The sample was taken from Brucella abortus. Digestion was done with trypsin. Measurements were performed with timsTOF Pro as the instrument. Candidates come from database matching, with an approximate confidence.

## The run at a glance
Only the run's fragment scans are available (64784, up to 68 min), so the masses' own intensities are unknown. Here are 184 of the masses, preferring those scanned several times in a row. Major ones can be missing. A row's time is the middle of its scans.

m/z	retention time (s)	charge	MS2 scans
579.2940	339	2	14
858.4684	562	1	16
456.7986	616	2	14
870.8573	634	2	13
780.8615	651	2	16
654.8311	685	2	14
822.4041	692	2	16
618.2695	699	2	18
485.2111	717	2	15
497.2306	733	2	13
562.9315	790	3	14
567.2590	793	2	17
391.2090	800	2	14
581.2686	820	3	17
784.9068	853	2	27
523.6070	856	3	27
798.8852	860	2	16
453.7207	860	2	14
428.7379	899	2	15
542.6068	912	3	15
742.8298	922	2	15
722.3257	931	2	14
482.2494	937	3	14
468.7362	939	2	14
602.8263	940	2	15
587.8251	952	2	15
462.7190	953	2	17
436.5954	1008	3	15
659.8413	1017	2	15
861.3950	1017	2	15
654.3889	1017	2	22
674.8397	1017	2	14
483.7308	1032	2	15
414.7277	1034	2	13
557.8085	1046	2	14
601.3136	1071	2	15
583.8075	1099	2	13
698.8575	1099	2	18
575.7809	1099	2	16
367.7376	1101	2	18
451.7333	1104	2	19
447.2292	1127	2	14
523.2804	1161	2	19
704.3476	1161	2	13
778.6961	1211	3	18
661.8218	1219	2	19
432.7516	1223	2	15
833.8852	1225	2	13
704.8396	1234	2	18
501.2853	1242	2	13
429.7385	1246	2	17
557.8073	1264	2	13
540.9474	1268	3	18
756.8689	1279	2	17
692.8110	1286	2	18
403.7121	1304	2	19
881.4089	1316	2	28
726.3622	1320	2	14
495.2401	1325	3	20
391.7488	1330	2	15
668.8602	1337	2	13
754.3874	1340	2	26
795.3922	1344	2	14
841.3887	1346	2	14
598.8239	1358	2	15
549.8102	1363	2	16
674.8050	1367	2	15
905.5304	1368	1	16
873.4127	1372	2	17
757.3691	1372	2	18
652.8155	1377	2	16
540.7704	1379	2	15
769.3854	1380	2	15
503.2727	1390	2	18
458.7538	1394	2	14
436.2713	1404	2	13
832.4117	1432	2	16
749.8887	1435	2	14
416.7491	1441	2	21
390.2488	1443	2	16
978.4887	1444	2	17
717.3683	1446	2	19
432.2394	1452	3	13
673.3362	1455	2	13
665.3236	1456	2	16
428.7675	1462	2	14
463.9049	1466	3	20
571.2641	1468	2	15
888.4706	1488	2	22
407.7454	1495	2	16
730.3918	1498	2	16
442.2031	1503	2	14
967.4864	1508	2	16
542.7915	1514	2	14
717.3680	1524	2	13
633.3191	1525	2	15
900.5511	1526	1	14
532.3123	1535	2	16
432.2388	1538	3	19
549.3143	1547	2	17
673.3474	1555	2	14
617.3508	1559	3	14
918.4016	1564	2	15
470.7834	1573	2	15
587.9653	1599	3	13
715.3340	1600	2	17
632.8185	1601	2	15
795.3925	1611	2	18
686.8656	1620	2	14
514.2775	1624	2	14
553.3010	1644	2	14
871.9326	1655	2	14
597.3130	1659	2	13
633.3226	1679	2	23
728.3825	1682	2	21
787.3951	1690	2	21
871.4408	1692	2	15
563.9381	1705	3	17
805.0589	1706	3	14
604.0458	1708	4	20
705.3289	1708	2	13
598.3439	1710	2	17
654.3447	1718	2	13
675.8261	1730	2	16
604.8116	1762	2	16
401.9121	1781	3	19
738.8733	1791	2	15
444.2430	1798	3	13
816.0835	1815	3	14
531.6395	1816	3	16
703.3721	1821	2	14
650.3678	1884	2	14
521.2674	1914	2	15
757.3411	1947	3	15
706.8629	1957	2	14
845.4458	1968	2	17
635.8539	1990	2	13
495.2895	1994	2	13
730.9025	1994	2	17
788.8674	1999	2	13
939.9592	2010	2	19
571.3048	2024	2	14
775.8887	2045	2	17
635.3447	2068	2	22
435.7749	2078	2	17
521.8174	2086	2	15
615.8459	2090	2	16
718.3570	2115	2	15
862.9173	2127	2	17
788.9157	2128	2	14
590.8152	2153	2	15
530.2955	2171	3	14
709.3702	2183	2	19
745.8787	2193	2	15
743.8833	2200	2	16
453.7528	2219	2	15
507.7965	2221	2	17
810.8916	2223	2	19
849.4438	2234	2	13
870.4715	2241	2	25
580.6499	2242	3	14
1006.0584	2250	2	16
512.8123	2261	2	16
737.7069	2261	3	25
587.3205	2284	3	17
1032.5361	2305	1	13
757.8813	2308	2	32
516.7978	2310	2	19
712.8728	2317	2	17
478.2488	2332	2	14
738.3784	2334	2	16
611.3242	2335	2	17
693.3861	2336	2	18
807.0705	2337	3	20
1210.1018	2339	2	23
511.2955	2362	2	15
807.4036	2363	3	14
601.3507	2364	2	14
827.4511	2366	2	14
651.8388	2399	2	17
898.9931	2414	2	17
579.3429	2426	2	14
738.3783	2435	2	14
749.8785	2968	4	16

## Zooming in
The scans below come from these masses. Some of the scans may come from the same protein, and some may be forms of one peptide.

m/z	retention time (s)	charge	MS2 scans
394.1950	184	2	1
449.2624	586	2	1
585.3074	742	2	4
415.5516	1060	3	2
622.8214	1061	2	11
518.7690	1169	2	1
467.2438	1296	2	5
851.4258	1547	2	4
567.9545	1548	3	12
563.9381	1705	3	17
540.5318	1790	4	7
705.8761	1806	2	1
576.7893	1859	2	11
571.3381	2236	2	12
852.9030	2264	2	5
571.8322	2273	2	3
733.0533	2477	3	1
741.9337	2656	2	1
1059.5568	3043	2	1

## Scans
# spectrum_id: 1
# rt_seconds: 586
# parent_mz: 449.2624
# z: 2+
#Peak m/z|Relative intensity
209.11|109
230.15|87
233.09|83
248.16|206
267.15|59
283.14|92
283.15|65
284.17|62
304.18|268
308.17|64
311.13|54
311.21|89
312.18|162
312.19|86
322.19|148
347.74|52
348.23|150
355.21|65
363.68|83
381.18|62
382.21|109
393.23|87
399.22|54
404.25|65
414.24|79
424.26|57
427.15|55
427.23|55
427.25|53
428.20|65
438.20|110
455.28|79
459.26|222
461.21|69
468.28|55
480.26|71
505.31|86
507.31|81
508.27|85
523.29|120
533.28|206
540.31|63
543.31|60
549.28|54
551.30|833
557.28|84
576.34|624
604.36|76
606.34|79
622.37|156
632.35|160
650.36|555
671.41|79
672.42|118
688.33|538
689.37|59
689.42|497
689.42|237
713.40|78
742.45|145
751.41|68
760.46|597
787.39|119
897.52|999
Annotation: 209.11: b2 | 248.16: y2 | 267.15: b6-H2O++ | 304.18: b3-H2O | 322.19: b3 | 393.23: b4 | 533.28: b6-H2O | 551.30: b6 | 576.34: y6 | 622.37: a7 | 632.35: b7-H2O | 650.36: b7 | 671.41: y7-H2O | 689.42: y7 | 742.45: y8-H2O | 751.41: b8 | 760.46: y8 | 897.52: prec
Candidates, best first:
* HALAGTVTK (very high, 99%)
Source protein: Aconitate hydratase (acnA, Q57FS8)

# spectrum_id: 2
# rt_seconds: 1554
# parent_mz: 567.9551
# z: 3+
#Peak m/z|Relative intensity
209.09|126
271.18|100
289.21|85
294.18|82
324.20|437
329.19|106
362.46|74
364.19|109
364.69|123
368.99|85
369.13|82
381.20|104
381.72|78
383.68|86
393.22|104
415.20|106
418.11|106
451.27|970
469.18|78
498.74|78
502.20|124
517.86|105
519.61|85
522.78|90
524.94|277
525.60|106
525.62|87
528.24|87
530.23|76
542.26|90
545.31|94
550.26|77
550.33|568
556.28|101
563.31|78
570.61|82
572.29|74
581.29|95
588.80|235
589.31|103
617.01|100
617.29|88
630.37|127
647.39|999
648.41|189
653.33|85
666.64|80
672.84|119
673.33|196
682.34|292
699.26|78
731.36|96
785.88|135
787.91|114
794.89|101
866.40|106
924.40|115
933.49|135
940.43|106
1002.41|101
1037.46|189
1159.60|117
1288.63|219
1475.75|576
Annotation: 209.09: b2-H2O | 271.18: y2-NH3 | 324.20: y5++ | 451.27: y3 | 522.78: y9-NH3++ | 524.94: y14+++ | 528.24: b10++ | 550.33: y4 | 588.80: y10++ | 617.29: b12-H2O++ | 630.37: y5-NH3 | 647.39: y5 | 653.33: y11++ | 672.84: y12-H2O++ | 673.33: y12-NH3++ | 866.40: b8-H2O | 924.40: b9-NH3 | 933.49: y8 | 1037.46: b10-H2O | 1288.63: y11-NH3 | 1475.75: y13
Candidates, best first:
* EPLGEDKDGNPVYLR (very high, 99%)
Source protein: Aconitate hydratase (acnA, Q57FS8)

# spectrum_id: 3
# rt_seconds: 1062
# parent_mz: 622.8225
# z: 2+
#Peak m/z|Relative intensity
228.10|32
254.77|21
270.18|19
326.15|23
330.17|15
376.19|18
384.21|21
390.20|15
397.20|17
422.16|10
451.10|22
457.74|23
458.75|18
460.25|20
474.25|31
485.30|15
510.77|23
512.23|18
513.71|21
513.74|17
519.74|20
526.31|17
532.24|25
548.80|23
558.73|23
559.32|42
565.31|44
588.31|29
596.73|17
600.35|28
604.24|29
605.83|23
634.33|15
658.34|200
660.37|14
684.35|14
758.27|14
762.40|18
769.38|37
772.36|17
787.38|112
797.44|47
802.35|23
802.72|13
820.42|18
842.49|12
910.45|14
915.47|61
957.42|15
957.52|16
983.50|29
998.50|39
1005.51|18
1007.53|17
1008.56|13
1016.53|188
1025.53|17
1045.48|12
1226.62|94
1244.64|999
Annotation: 330.17: b3 | 565.31: y10++ | 658.34: y6 | 684.35: b6 | 769.38: y7-H2O | 787.38: y7 | 797.44: b7 | 915.47: y8 | 983.50: b9 | 998.50: y9-H2O | 1016.53: y9 | 1244.64: prec
Candidates, best first:
* DLTKEPLGEDK (very high, 99%)
Source protein: Aconitate hydratase (acnA, Q57FS8)

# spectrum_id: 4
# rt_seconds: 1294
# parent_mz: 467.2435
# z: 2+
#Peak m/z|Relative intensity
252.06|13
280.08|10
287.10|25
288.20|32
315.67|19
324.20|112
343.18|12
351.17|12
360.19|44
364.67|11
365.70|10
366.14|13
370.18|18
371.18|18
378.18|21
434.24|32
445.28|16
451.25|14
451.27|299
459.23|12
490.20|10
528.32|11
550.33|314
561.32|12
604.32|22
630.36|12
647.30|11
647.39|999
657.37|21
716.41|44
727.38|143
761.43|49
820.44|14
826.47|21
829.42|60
Against scan 2, the neutral mass is about 768.37 Da lighter. The peaks in common include scan 2's y3, y4, y5 and y5++.
Annotation: 287.10: b3 | 288.20: y2 | 324.20: y5++ | 360.19: internal-PVY | 366.14: b4-H2O | 434.24: y3-NH3 | 451.27: y3 | 550.33: y4 | 630.36: y5-NH3 | 647.39: y5 | 761.43: y6
Candidates, best first:
* DGNPVYLR (very high, 99%)
Source protein: Aconitate hydratase (acnA, Q57FS8)

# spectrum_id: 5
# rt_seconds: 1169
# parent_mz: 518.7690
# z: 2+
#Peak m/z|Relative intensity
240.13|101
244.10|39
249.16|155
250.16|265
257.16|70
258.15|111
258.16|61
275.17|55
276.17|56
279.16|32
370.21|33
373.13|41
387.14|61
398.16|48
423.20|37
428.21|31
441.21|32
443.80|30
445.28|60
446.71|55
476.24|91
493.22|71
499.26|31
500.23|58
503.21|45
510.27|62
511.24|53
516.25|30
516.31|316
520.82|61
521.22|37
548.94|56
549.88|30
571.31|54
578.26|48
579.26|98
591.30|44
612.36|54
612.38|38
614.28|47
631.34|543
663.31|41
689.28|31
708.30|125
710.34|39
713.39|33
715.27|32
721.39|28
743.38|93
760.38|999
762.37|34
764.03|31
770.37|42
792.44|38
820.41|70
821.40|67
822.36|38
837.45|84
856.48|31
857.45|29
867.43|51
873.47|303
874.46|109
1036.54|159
Annotation: 249.16: a2 | 257.16: y2-H2O | 258.15: y2-NH3 | 275.17: y2 | 370.21: internal-AGLQ | 373.13: internal-EDAG | 445.28: y4 | 503.21: b4-H2O | 516.31: y5 | 521.22: b4 | 631.34: y6 | 760.38: y7 | 762.37: b7 | 873.47: y8
Candidates, best first:
* YLEDAGLQK (very high, 99%)
Source protein: Aconitate hydratase (acnA, Q57FS8)

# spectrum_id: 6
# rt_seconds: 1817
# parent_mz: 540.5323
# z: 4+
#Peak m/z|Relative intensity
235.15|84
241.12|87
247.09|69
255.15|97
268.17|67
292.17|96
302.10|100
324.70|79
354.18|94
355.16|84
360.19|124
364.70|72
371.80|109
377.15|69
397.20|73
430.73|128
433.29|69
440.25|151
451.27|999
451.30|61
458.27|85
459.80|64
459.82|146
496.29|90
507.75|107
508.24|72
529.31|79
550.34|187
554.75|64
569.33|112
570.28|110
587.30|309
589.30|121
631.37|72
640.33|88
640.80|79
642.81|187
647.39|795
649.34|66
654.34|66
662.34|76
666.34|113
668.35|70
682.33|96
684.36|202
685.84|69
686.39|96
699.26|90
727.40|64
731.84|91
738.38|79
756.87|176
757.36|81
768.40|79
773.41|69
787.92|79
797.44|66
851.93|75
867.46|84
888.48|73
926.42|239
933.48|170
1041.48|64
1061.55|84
Compared with scan 2, this peptide measures about 457.26 Da heavier. The peaks in common include that scan's y3, y4, y5 and y8. Shifted by that mass, divided by the ion's charge: that scan's b10++ to 756.87 (b14++ here).
Annotation: 268.17: internal-PLG | 302.10: internal-GED | 360.19: internal-PVY | 440.25: b4-H2O | 451.27: y3 | 458.27: b4 | 550.34: y4 | 570.28: b16+++ | 587.30: b5 | 640.33: internal-PLGEDK | 647.39: y5 | 662.34: b18+++ | 666.34: b6-H2O | 684.36: b6 | 738.38: y13++ | 756.87: b14++ | 797.44: b7 | 933.48: y8 | 1061.55: y9
Candidates, best first:
* DLTKEPLGEDKDGNPVYLR (very high, 99%)
Source protein: Aconitate hydratase (acnA, Q57FS8)

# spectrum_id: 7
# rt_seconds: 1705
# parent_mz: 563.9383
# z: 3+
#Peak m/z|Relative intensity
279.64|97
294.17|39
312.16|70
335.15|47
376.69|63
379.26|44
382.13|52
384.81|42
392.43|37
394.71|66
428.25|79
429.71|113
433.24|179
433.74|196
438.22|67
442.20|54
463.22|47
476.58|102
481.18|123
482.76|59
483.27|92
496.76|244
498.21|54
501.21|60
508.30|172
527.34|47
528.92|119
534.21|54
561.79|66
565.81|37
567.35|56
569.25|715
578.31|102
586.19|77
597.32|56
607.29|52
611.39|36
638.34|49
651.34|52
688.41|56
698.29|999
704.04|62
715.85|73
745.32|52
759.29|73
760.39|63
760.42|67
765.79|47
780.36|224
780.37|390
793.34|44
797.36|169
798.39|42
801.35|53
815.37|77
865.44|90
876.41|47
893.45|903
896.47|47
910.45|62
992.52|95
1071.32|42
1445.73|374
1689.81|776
Annotation: 335.15: y2 | 382.13: b3 | 438.22: b7-H2O++ | 463.22: internal-VEAY | 481.18: y3-NH3 | 496.76: b8++ | 498.21: y3 | 569.25: y4 | 698.29: y5 | 780.36: b6 | 797.36: y6 | 876.41: b7-NH3 | 893.45: b7 | 910.45: y7 | 992.52: b8 | 1445.73: y11
Candidates, best first:
* DEHRLELVEAYC(cam)R (very high, 99%)
Source protein: Aconitate hydratase (acnA, Q57FS8)

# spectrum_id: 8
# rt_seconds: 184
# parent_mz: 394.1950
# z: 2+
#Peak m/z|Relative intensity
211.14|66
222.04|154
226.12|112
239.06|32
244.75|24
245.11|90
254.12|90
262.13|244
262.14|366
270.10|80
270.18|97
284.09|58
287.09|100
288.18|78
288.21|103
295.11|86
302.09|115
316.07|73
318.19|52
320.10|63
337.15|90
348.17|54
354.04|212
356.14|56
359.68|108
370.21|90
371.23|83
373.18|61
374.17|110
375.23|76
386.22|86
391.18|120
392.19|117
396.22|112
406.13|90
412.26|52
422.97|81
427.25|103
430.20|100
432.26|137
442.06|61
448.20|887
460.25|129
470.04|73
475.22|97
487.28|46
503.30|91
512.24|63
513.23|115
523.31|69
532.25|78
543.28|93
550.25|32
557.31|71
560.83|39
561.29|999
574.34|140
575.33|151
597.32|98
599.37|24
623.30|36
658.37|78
Annotation: 245.11: y2-NH3 | 262.14: y2 | 373.18: y3-H2O | 391.18: y3 | 430.20: y4-H2O | 448.20: y4 | 543.28: y5-H2O | 561.29: y5
Candidates, best first:
* EPLGEDK (high, 95%)
Source protein: Aconitate hydratase (acnA, Q57FS8)

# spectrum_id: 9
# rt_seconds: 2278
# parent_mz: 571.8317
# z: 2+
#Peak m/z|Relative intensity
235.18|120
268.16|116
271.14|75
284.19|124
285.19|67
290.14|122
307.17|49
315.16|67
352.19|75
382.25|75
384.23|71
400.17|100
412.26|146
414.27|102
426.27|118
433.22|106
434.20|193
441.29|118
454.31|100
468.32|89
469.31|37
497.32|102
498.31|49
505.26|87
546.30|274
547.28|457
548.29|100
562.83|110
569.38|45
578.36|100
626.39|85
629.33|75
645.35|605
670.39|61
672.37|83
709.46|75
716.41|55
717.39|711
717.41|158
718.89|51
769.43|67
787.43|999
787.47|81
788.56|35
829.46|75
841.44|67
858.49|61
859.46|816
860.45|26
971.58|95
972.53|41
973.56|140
Annotation: 284.19: b3 | 290.14: y2 | 315.16: y6-NH3++ | 426.27: b5 | 434.20: y4 | 469.31: a6 | 497.32: b6 | 547.28: y5 | 562.83: prec-H2O++ | 578.36: b7-H2O | 629.33: y6-NH3 | 709.46: b8 | 717.39: y7 | 841.44: y9-H2O | 859.46: y9 | 972.53: y10
Candidates, best first:
* GLIAAAVLSGN(deam)R (high, 95%)
Source protein: Aconitate hydratase (acnA, Q57FS8)

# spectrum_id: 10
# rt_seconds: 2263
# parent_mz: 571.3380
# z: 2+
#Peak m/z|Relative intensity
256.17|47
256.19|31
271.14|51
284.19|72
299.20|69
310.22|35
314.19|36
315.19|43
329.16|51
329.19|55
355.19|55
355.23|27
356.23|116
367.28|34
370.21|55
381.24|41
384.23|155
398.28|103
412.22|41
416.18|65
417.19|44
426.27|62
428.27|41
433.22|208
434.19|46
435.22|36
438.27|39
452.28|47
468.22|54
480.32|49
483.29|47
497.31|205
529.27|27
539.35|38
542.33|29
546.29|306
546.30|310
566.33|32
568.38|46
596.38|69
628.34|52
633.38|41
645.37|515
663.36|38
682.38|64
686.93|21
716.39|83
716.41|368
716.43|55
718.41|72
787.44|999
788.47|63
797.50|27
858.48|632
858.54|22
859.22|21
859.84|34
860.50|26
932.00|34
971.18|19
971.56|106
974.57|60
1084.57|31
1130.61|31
Against scan 9, the neutral mass is about 0.99 Da lighter. The peaks in common include that scan's b3, b5 and b6. Moved by the same mass: scan 9's y5 to 546.30, y7 to 716.41, y9 to 858.48, y10 to 971.56.
Annotation: 256.17: internal-IAA | 284.19: b3 | 314.19: y6-H2O++ | 329.16: y3-NH3 | 355.23: b4 | 398.28: a5 | 426.27: b5 | 497.31: b6 | 529.27: y5-NH3 | 546.30: y5 | 568.38: a7 | 596.38: b7 | 628.34: y6-NH3 | 645.37: y6 | 716.41: y7 | 787.44: y8 | 858.48: y9 | 971.56: y10
Candidates, best first:
* GLIAAAVLSGNR (very high, 99%)
Source protein: Aconitate hydratase (acnA, Q57FS8)

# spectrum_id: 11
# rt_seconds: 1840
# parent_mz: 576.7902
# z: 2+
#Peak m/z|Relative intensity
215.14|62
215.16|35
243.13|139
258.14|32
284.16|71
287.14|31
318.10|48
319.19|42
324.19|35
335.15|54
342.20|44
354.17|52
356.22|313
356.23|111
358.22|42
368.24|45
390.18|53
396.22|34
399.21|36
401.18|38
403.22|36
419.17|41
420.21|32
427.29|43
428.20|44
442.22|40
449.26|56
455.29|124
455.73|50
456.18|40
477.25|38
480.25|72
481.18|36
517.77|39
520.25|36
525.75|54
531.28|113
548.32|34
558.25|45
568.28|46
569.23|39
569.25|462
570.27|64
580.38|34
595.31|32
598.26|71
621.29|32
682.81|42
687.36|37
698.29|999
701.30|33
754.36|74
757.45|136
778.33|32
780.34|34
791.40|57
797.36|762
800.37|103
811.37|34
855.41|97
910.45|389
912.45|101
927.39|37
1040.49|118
Relative to scan 7, the neutral mass is about 537.23 Da lighter. The peaks in common include that scan's y2, y4, y5, y6 and y7. Shifted by that mass: that scan's b6 to 243.13 (b2 here), b7 to 356.22 (b3 here), b8 to 455.29 (b4 here).
Annotation: 215.14: a2 | 243.13: b2 | 324.19: internal-ELV-H2O | 335.15: y2 | 342.20: internal-ELV | 356.22: b3 | 390.18: y6-H2O++ | 427.29: a4 | 455.29: b4 | 455.73: y7++ | 520.25: y8++ | 568.28: prec-NH3++ | 569.25: y4 | 698.29: y5 | 780.34: y6-NH3 | 797.36: y6 | 910.45: y7
Candidates, best first:
* LELVEAYC(cam)R (very high, 99%)
Source protein: Aconitate hydratase (acnA, Q57FS8)

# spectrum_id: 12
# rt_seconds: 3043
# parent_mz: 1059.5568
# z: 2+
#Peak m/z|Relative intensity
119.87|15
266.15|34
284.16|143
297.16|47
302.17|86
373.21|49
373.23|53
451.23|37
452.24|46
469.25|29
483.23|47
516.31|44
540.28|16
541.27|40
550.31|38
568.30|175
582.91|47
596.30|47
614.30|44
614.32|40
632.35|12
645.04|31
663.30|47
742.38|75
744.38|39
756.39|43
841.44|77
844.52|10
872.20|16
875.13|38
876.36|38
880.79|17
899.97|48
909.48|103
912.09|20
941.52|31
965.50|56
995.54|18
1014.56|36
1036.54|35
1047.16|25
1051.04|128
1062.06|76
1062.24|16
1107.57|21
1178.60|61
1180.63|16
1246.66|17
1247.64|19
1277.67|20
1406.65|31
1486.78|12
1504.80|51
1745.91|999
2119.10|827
Annotation: 284.16: b3-H2O | 302.17: b3 | 373.21: b4 | 452.24: b5-H2O | 516.31: y5 | 596.30: b7-H2O | 614.32: b7 | 742.38: b8 | 744.38: y14-NH3++ | 841.44: b9 | 899.97: y18-H2O++ | 965.50: y19++ | 1036.54: y9 | 1051.04: prec-NH3++ | 1107.57: y10 | 1178.60: y11 | 1277.67: y12 | 1486.78: y14-H2O | 1504.80: y14 | 1745.91: y17
Candidates, best first:
* TSLAPGSQVVAAYLEDAGLQK (very high, 99%)
Source protein: Aconitate hydratase (acnA, Q57FS8)

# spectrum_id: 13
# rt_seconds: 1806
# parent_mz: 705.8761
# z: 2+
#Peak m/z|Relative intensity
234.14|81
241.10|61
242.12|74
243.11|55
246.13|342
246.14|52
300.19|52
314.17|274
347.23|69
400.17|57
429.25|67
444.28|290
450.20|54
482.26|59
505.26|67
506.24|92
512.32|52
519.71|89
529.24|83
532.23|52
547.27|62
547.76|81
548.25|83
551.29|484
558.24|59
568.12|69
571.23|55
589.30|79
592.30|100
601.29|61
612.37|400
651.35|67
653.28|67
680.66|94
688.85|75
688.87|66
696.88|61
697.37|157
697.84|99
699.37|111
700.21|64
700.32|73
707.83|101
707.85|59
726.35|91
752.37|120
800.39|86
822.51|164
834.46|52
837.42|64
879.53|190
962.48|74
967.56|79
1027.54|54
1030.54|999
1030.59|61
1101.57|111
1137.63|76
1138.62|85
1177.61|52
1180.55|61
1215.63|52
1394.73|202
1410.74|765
Annotation: 234.14: y2 | 242.12: internal-SGP | 246.13: a2 | 347.23: y3 | 444.28: y4 | 571.23: b6-H2O | 612.37: y6 | 822.51: y8 | 879.53: y9 | 1137.63: y12 | 1138.62: y12 M+1 | 1177.61: b12 | 1410.74: prec
Candidates, best first:
* C(cam)IGNSGPLPAPISK (very high, 99%)
Source protein: Aconitate hydratase (acnA, Q57FS8)

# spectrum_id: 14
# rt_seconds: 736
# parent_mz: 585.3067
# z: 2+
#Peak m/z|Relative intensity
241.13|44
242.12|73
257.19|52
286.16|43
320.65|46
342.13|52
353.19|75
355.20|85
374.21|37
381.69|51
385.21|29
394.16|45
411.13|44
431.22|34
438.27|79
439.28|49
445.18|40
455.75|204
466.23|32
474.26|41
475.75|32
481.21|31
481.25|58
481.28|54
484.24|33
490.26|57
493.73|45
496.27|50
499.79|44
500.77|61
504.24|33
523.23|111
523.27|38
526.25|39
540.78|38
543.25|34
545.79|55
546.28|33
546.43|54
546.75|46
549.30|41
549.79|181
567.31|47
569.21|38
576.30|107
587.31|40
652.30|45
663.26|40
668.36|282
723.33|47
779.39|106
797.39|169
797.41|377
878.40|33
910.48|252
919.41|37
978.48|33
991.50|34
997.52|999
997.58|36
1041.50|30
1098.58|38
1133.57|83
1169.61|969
Annotation: 242.12: b3-H2O | 355.20: b4-H2O | 394.16: internal-TEY | 438.27: y3 | 455.75: y7++ | 484.24: b5-H2O | 490.26: y8-H2O++ | 540.78: y9-H2O++ | 549.30: y4-H2O | 549.79: y9++ | 567.31: y4 | 576.30: prec-H2O++ | 668.36: y5 | 779.39: y6-H2O | 797.41: y6 | 910.48: y7 | 997.52: y8 | 1098.58: y9 | 1169.61: prec
Candidates, best first:
* ATSLETEYKK (very high, 99%)
Source protein: Aconitate hydratase (acnA, Q57FS8)

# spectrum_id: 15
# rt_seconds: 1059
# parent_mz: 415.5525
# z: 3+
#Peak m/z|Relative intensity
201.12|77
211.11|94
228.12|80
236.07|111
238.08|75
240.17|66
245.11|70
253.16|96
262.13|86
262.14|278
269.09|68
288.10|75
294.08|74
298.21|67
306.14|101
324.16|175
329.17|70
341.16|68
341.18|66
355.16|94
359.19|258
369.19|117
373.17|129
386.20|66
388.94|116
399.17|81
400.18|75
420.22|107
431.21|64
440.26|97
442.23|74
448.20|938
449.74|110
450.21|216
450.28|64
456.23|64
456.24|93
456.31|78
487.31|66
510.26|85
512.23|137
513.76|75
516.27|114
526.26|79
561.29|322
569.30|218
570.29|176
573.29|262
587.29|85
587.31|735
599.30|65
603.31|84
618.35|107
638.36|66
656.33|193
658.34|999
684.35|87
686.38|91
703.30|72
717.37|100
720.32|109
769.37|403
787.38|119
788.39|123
The same neutral mass as scan 3, in a different charge state and at about the same time. The peaks in common include scan 3's b6, y6 and y7.
Annotation: 201.12: a2 | 245.11: y2-NH3 | 262.14: y2 | 341.18: internal-TKE-H2O | 359.19: internal-TKE | 373.17: y3-H2O | 448.20: y4 | 456.24: internal-TKEP | 561.29: y5 | 658.34: y6 | 684.35: b6 | 769.37: y7-H2O | 787.38: y7
Candidates, best first:
* DLTKEPLGEDK (very high, 99%)
Source protein: Aconitate hydratase (acnA, Q57FS8)

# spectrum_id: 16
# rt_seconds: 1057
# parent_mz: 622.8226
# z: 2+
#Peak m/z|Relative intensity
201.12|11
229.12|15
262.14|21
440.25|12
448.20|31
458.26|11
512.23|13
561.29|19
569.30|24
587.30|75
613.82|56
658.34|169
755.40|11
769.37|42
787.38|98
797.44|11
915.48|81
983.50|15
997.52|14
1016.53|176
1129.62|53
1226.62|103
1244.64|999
Same precursor as scan 3 and at about the same time. The peaks in common include scan 3's b7, b9, y6, y7, y8 and y9.
Annotation: 201.12: a2 | 229.12: b2 | 262.14: y2 | 440.25: b4-H2O | 448.20: y4 | 458.26: b4 | 512.23: internal-PLGED | 561.29: y5 | 569.30: b5-H2O | 587.30: b5 | 613.82: prec-H2O++ | 658.34: y6 | 769.37: y7-H2O | 787.38: y7 | 797.44: b7 | 915.48: y8 | 983.50: b9 | 1016.53: y9 | 1129.62: y10 | 1244.64: prec
Candidates, best first:
* DLTKEPLGEDK (very high, 99%)
Source protein: Aconitate hydratase (acnA, Q57FS8)

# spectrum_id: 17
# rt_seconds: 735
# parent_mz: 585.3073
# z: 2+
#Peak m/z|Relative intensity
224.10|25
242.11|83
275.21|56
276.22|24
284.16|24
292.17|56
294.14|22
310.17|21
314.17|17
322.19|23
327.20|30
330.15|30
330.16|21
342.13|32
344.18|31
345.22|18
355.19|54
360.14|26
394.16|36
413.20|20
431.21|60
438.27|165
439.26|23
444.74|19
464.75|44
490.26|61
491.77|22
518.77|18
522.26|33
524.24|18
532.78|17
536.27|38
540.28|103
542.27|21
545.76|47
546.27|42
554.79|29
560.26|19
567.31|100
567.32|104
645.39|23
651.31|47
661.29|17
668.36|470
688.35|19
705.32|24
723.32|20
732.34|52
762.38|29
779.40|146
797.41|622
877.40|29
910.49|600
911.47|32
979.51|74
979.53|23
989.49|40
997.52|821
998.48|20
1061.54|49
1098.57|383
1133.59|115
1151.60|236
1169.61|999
The same precursor as scan 14 and at about the same time. Recurring here: scan 14's y3, y4, y5, y6, y7, y8 and y9.
Annotation: 242.11: b3-H2O | 275.21: y2 | 292.17: internal-YK | 330.16: internal-SLE | 342.13: internal-ETE-H2O | 344.18: internal-LET | 355.19: b4-H2O | 360.14: internal-ETE | 394.16: internal-TEY | 431.21: internal-TSLE | 438.27: y3 | 490.26: y8-H2O++ | 567.31: y4 | 668.36: y5 | 732.34: b7 | 779.40: y6-H2O | 797.41: y6 | 877.40: b8-H2O | 910.49: y7 | 979.51: y8-H2O | 997.52: y8 | 1098.57: y9 | 1169.61: prec
Candidates, best first:
* ATSLETEYKK (very high, 99%)
Source protein: Aconitate hydratase (acnA, Q57FS8)

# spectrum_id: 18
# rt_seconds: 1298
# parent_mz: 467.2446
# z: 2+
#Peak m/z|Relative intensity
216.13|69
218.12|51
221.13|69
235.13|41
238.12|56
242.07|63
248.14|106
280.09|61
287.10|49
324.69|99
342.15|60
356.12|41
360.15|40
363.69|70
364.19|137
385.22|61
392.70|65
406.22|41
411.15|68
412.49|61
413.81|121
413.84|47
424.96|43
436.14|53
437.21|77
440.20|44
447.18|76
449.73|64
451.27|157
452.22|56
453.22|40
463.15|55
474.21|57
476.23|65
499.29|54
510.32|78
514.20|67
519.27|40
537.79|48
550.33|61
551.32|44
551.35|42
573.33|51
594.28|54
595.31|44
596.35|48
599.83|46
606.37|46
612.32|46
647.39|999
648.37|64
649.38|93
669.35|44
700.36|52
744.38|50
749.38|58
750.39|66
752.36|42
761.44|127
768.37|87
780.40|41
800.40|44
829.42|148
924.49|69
Same precursor as scan 4 and at about the same time. The peaks in common include that scan's b3, y3, y4, y5 and y6.
Annotation: 287.10: b3 | 451.27: y3 | 550.33: y4 | 647.39: y5 | 761.44: y6
Candidates, best first:
* DGNPVYLR (very high, 98%)
Source protein: Aconitate hydratase (acnA, Q57FS8)

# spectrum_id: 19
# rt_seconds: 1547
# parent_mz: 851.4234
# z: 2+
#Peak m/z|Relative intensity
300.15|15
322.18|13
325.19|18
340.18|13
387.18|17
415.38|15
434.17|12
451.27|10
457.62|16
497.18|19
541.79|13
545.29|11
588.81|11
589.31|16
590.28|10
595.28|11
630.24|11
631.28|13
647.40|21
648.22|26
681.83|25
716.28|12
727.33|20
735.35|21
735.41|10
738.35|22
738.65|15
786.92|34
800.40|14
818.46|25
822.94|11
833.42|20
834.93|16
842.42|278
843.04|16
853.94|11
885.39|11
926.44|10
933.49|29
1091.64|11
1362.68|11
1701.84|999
Same neutral mass as scan 2, in a different charge state and at about the same time. The peaks in common include scan 2's y3, y5, y8 and y10++.
Annotation: 322.18: b3-H2O | 340.18: b3 | 451.27: y3 | 588.81: y10++ | 647.40: y5 | 681.83: y12++ | 786.92: y14++ | 818.46: y7 | 842.42: prec-H2O++ | 933.49: y8 | 1362.68: y12
Candidates, best first:
* EPLGEDKDGNPVYLR (very high, 99%)
Source protein: Aconitate hydratase (acnA, Q57FS8)

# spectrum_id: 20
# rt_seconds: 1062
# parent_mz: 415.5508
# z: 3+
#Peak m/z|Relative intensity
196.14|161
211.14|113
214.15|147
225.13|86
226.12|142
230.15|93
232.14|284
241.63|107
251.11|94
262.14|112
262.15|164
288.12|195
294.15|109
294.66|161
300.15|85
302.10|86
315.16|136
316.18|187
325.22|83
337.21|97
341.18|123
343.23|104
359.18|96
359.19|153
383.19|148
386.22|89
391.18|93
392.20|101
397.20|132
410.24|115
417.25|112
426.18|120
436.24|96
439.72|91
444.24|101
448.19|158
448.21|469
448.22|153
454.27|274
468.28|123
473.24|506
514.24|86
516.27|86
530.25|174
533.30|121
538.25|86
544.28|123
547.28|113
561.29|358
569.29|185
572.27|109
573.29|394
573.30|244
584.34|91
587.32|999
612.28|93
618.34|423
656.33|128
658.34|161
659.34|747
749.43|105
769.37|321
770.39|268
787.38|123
The same neutral mass as scan 16, in a different charge state and at about the same time. Recurring here: scan 16's y2, y4, y5, y6 and y7.
Annotation: 262.14: y2 | 391.18: y3 | 448.21: y4 | 561.29: y5 | 569.29: b5-H2O | 658.34: y6 | 769.37: y7-H2O | 787.38: y7
Candidates, best first:
* DLTKEPLGEDK (very high, 99%)
Source protein: Aconitate hydratase (acnA, Q57FS8)

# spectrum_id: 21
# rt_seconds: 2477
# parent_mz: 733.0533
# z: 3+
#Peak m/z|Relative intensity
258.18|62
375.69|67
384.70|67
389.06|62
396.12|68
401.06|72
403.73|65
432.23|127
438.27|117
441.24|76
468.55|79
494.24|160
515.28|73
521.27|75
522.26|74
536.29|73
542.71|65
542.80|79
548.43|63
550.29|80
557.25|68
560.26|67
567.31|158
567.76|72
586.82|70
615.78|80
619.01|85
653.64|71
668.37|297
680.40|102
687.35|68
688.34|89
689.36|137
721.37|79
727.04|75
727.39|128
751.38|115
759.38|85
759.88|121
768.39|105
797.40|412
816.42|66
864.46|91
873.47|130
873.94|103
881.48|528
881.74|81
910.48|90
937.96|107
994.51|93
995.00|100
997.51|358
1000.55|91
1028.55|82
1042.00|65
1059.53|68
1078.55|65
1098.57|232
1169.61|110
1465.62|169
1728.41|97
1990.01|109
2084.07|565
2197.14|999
Compared with scan 17, this peptide measures about 1027.54 Da heavier. The peaks in common include that scan's y3, y5, y6, y7, y8 and y9.
Annotation: 258.18: y2-NH3 | 438.27: y3 | 522.26: internal-TEYK | 550.29: b5-NH3 | 567.31: b5 | 668.37: y5 | 680.40: b6 | 687.35: y12++ | 727.04: prec-H2O+++ | 727.39: prec-NH3+++ | 759.38: y14++ | 759.88: y14++ M+1 | 797.40: y6 | 864.46: b9-NH3 | 881.48: b9 | 910.48: y7 | 997.51: y8 | 1000.55: a10 | 1028.55: b10 | 1098.57: y9 | 1169.61: y10 | 2084.07: y19 | 2197.14: prec
Candidates, best first:
* IPLENIGSGFATSLETEYKK (very high, 99%)
Source protein: Aconitate hydratase (acnA, Q57FS8)

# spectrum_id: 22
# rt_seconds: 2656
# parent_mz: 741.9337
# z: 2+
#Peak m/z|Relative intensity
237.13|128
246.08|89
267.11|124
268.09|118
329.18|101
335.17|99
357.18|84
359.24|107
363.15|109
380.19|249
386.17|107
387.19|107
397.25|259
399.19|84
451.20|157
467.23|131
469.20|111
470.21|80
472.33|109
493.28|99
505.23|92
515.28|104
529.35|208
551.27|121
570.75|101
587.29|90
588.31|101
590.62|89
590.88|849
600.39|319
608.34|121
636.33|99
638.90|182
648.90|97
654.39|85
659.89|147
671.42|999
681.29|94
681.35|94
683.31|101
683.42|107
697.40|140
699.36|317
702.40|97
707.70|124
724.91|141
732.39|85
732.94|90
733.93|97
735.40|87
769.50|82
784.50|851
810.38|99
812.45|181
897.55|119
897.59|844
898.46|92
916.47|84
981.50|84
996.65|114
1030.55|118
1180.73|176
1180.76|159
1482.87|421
Annotation: 359.24: y3 | 386.17: internal-SNPS | 397.25: internal-PSVL | 469.20: b5-H2O | 529.35: y5 | 590.88: y12++ | 600.39: y6 | 638.90: y13-H2O++ | 654.39: y7-NH3 | 671.42: y7 | 681.35: b7-H2O | 699.36: b7 | 732.94: prec-H2O++ | 784.50: y8 | 812.45: b8 | 897.59: y9 | 996.65: y10 | 1180.73: y12 | 1482.87: prec
Candidates, best first:
* TSNPSVLIAAGLLAR (very high, 99%)
Source protein: Aconitate hydratase (acnA, Q57FS8)

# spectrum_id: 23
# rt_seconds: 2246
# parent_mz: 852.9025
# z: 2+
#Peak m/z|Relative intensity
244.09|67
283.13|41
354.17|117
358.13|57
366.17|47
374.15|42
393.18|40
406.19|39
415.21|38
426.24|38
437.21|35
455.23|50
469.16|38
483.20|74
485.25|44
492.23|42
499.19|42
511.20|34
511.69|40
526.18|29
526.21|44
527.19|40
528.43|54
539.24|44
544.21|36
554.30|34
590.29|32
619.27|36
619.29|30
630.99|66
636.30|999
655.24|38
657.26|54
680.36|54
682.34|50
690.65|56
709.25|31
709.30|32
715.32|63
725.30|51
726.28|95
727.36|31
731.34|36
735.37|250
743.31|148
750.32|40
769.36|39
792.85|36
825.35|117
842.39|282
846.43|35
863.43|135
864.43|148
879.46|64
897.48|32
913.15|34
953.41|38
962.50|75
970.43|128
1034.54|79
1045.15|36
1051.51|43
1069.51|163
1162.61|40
Annotation: 244.09: b3 | 283.13: y2 | 354.17: internal-PAGQ | 358.13: b4 | 393.18: y3-H2O | 485.25: internal-WQAV | 526.21: b5-H2O | 527.19: b5-NH3 | 539.24: y5 | 544.21: b5 | 619.27: y6-NH3 | 636.30: y6 | 655.24: b6-NH3 | 725.30: b7-H2O | 726.28: b7-NH3 | 735.37: y7 | 743.31: b7 | 825.35: b8-NH3 | 842.39: b8 | 863.43: y8 | 864.43: y8 M+1 | 953.41: b9-NH3 | 962.50: y9 | 970.43: b9 | 1051.51: b10-H2O | 1069.51: b10
Candidates, best first:
* GDANWQAVQVPAGQTY (very high, 99%)
Source protein: Aconitate hydratase (acnA, Q57FS8)

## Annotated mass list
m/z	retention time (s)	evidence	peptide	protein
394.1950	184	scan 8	EPLGEDK	acnA
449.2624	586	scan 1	HALAGTVTK	acnA
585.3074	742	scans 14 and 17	ATSLETEYKK	acnA
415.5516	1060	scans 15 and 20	DLTKEPLGEDK	acnA
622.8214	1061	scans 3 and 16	DLTKEPLGEDK	acnA
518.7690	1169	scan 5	YLEDAGLQK	acnA
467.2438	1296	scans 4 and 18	DGNPVYLR	acnA
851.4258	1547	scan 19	EPLGEDKDGNPVYLR	acnA
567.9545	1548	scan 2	EPLGEDKDGNPVYLR	acnA
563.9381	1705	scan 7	DEHRLELVEAYC(cam)R	acnA
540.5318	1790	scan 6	DLTKEPLGEDKDGNPVYLR	acnA
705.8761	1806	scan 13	C(cam)IGNSGPLPAPISK	acnA
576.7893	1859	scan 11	LELVEAYC(cam)R	acnA
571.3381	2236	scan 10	GLIAAAVLSGNR	acnA
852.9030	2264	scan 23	GDANWQAVQVPAGQTY	acnA
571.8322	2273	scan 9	GLIAAAVLSGN(deam)R	acnA
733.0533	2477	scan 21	IPLENIGSGFATSLETEYKK	acnA
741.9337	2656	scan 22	TSNPSVLIAAGLLAR	acnA
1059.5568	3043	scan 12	TSLAPGSQVVAAYLEDAGLQK	acnA

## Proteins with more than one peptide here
- Scans 1, 2, 3, 4, 5, 6, 7, 8, 9, 10, 11, 12, 13, 14, 15, 16, 17, 18, 19, 20, 21, 22 and 23: 16 peptides of Aconitate hydratase (acnA, Q57FS8). These scans cover residues 335-347, 387-406, 439-453, 468-488, 505-518, 524-535, 559-586 and 618-633 of its 895 residues.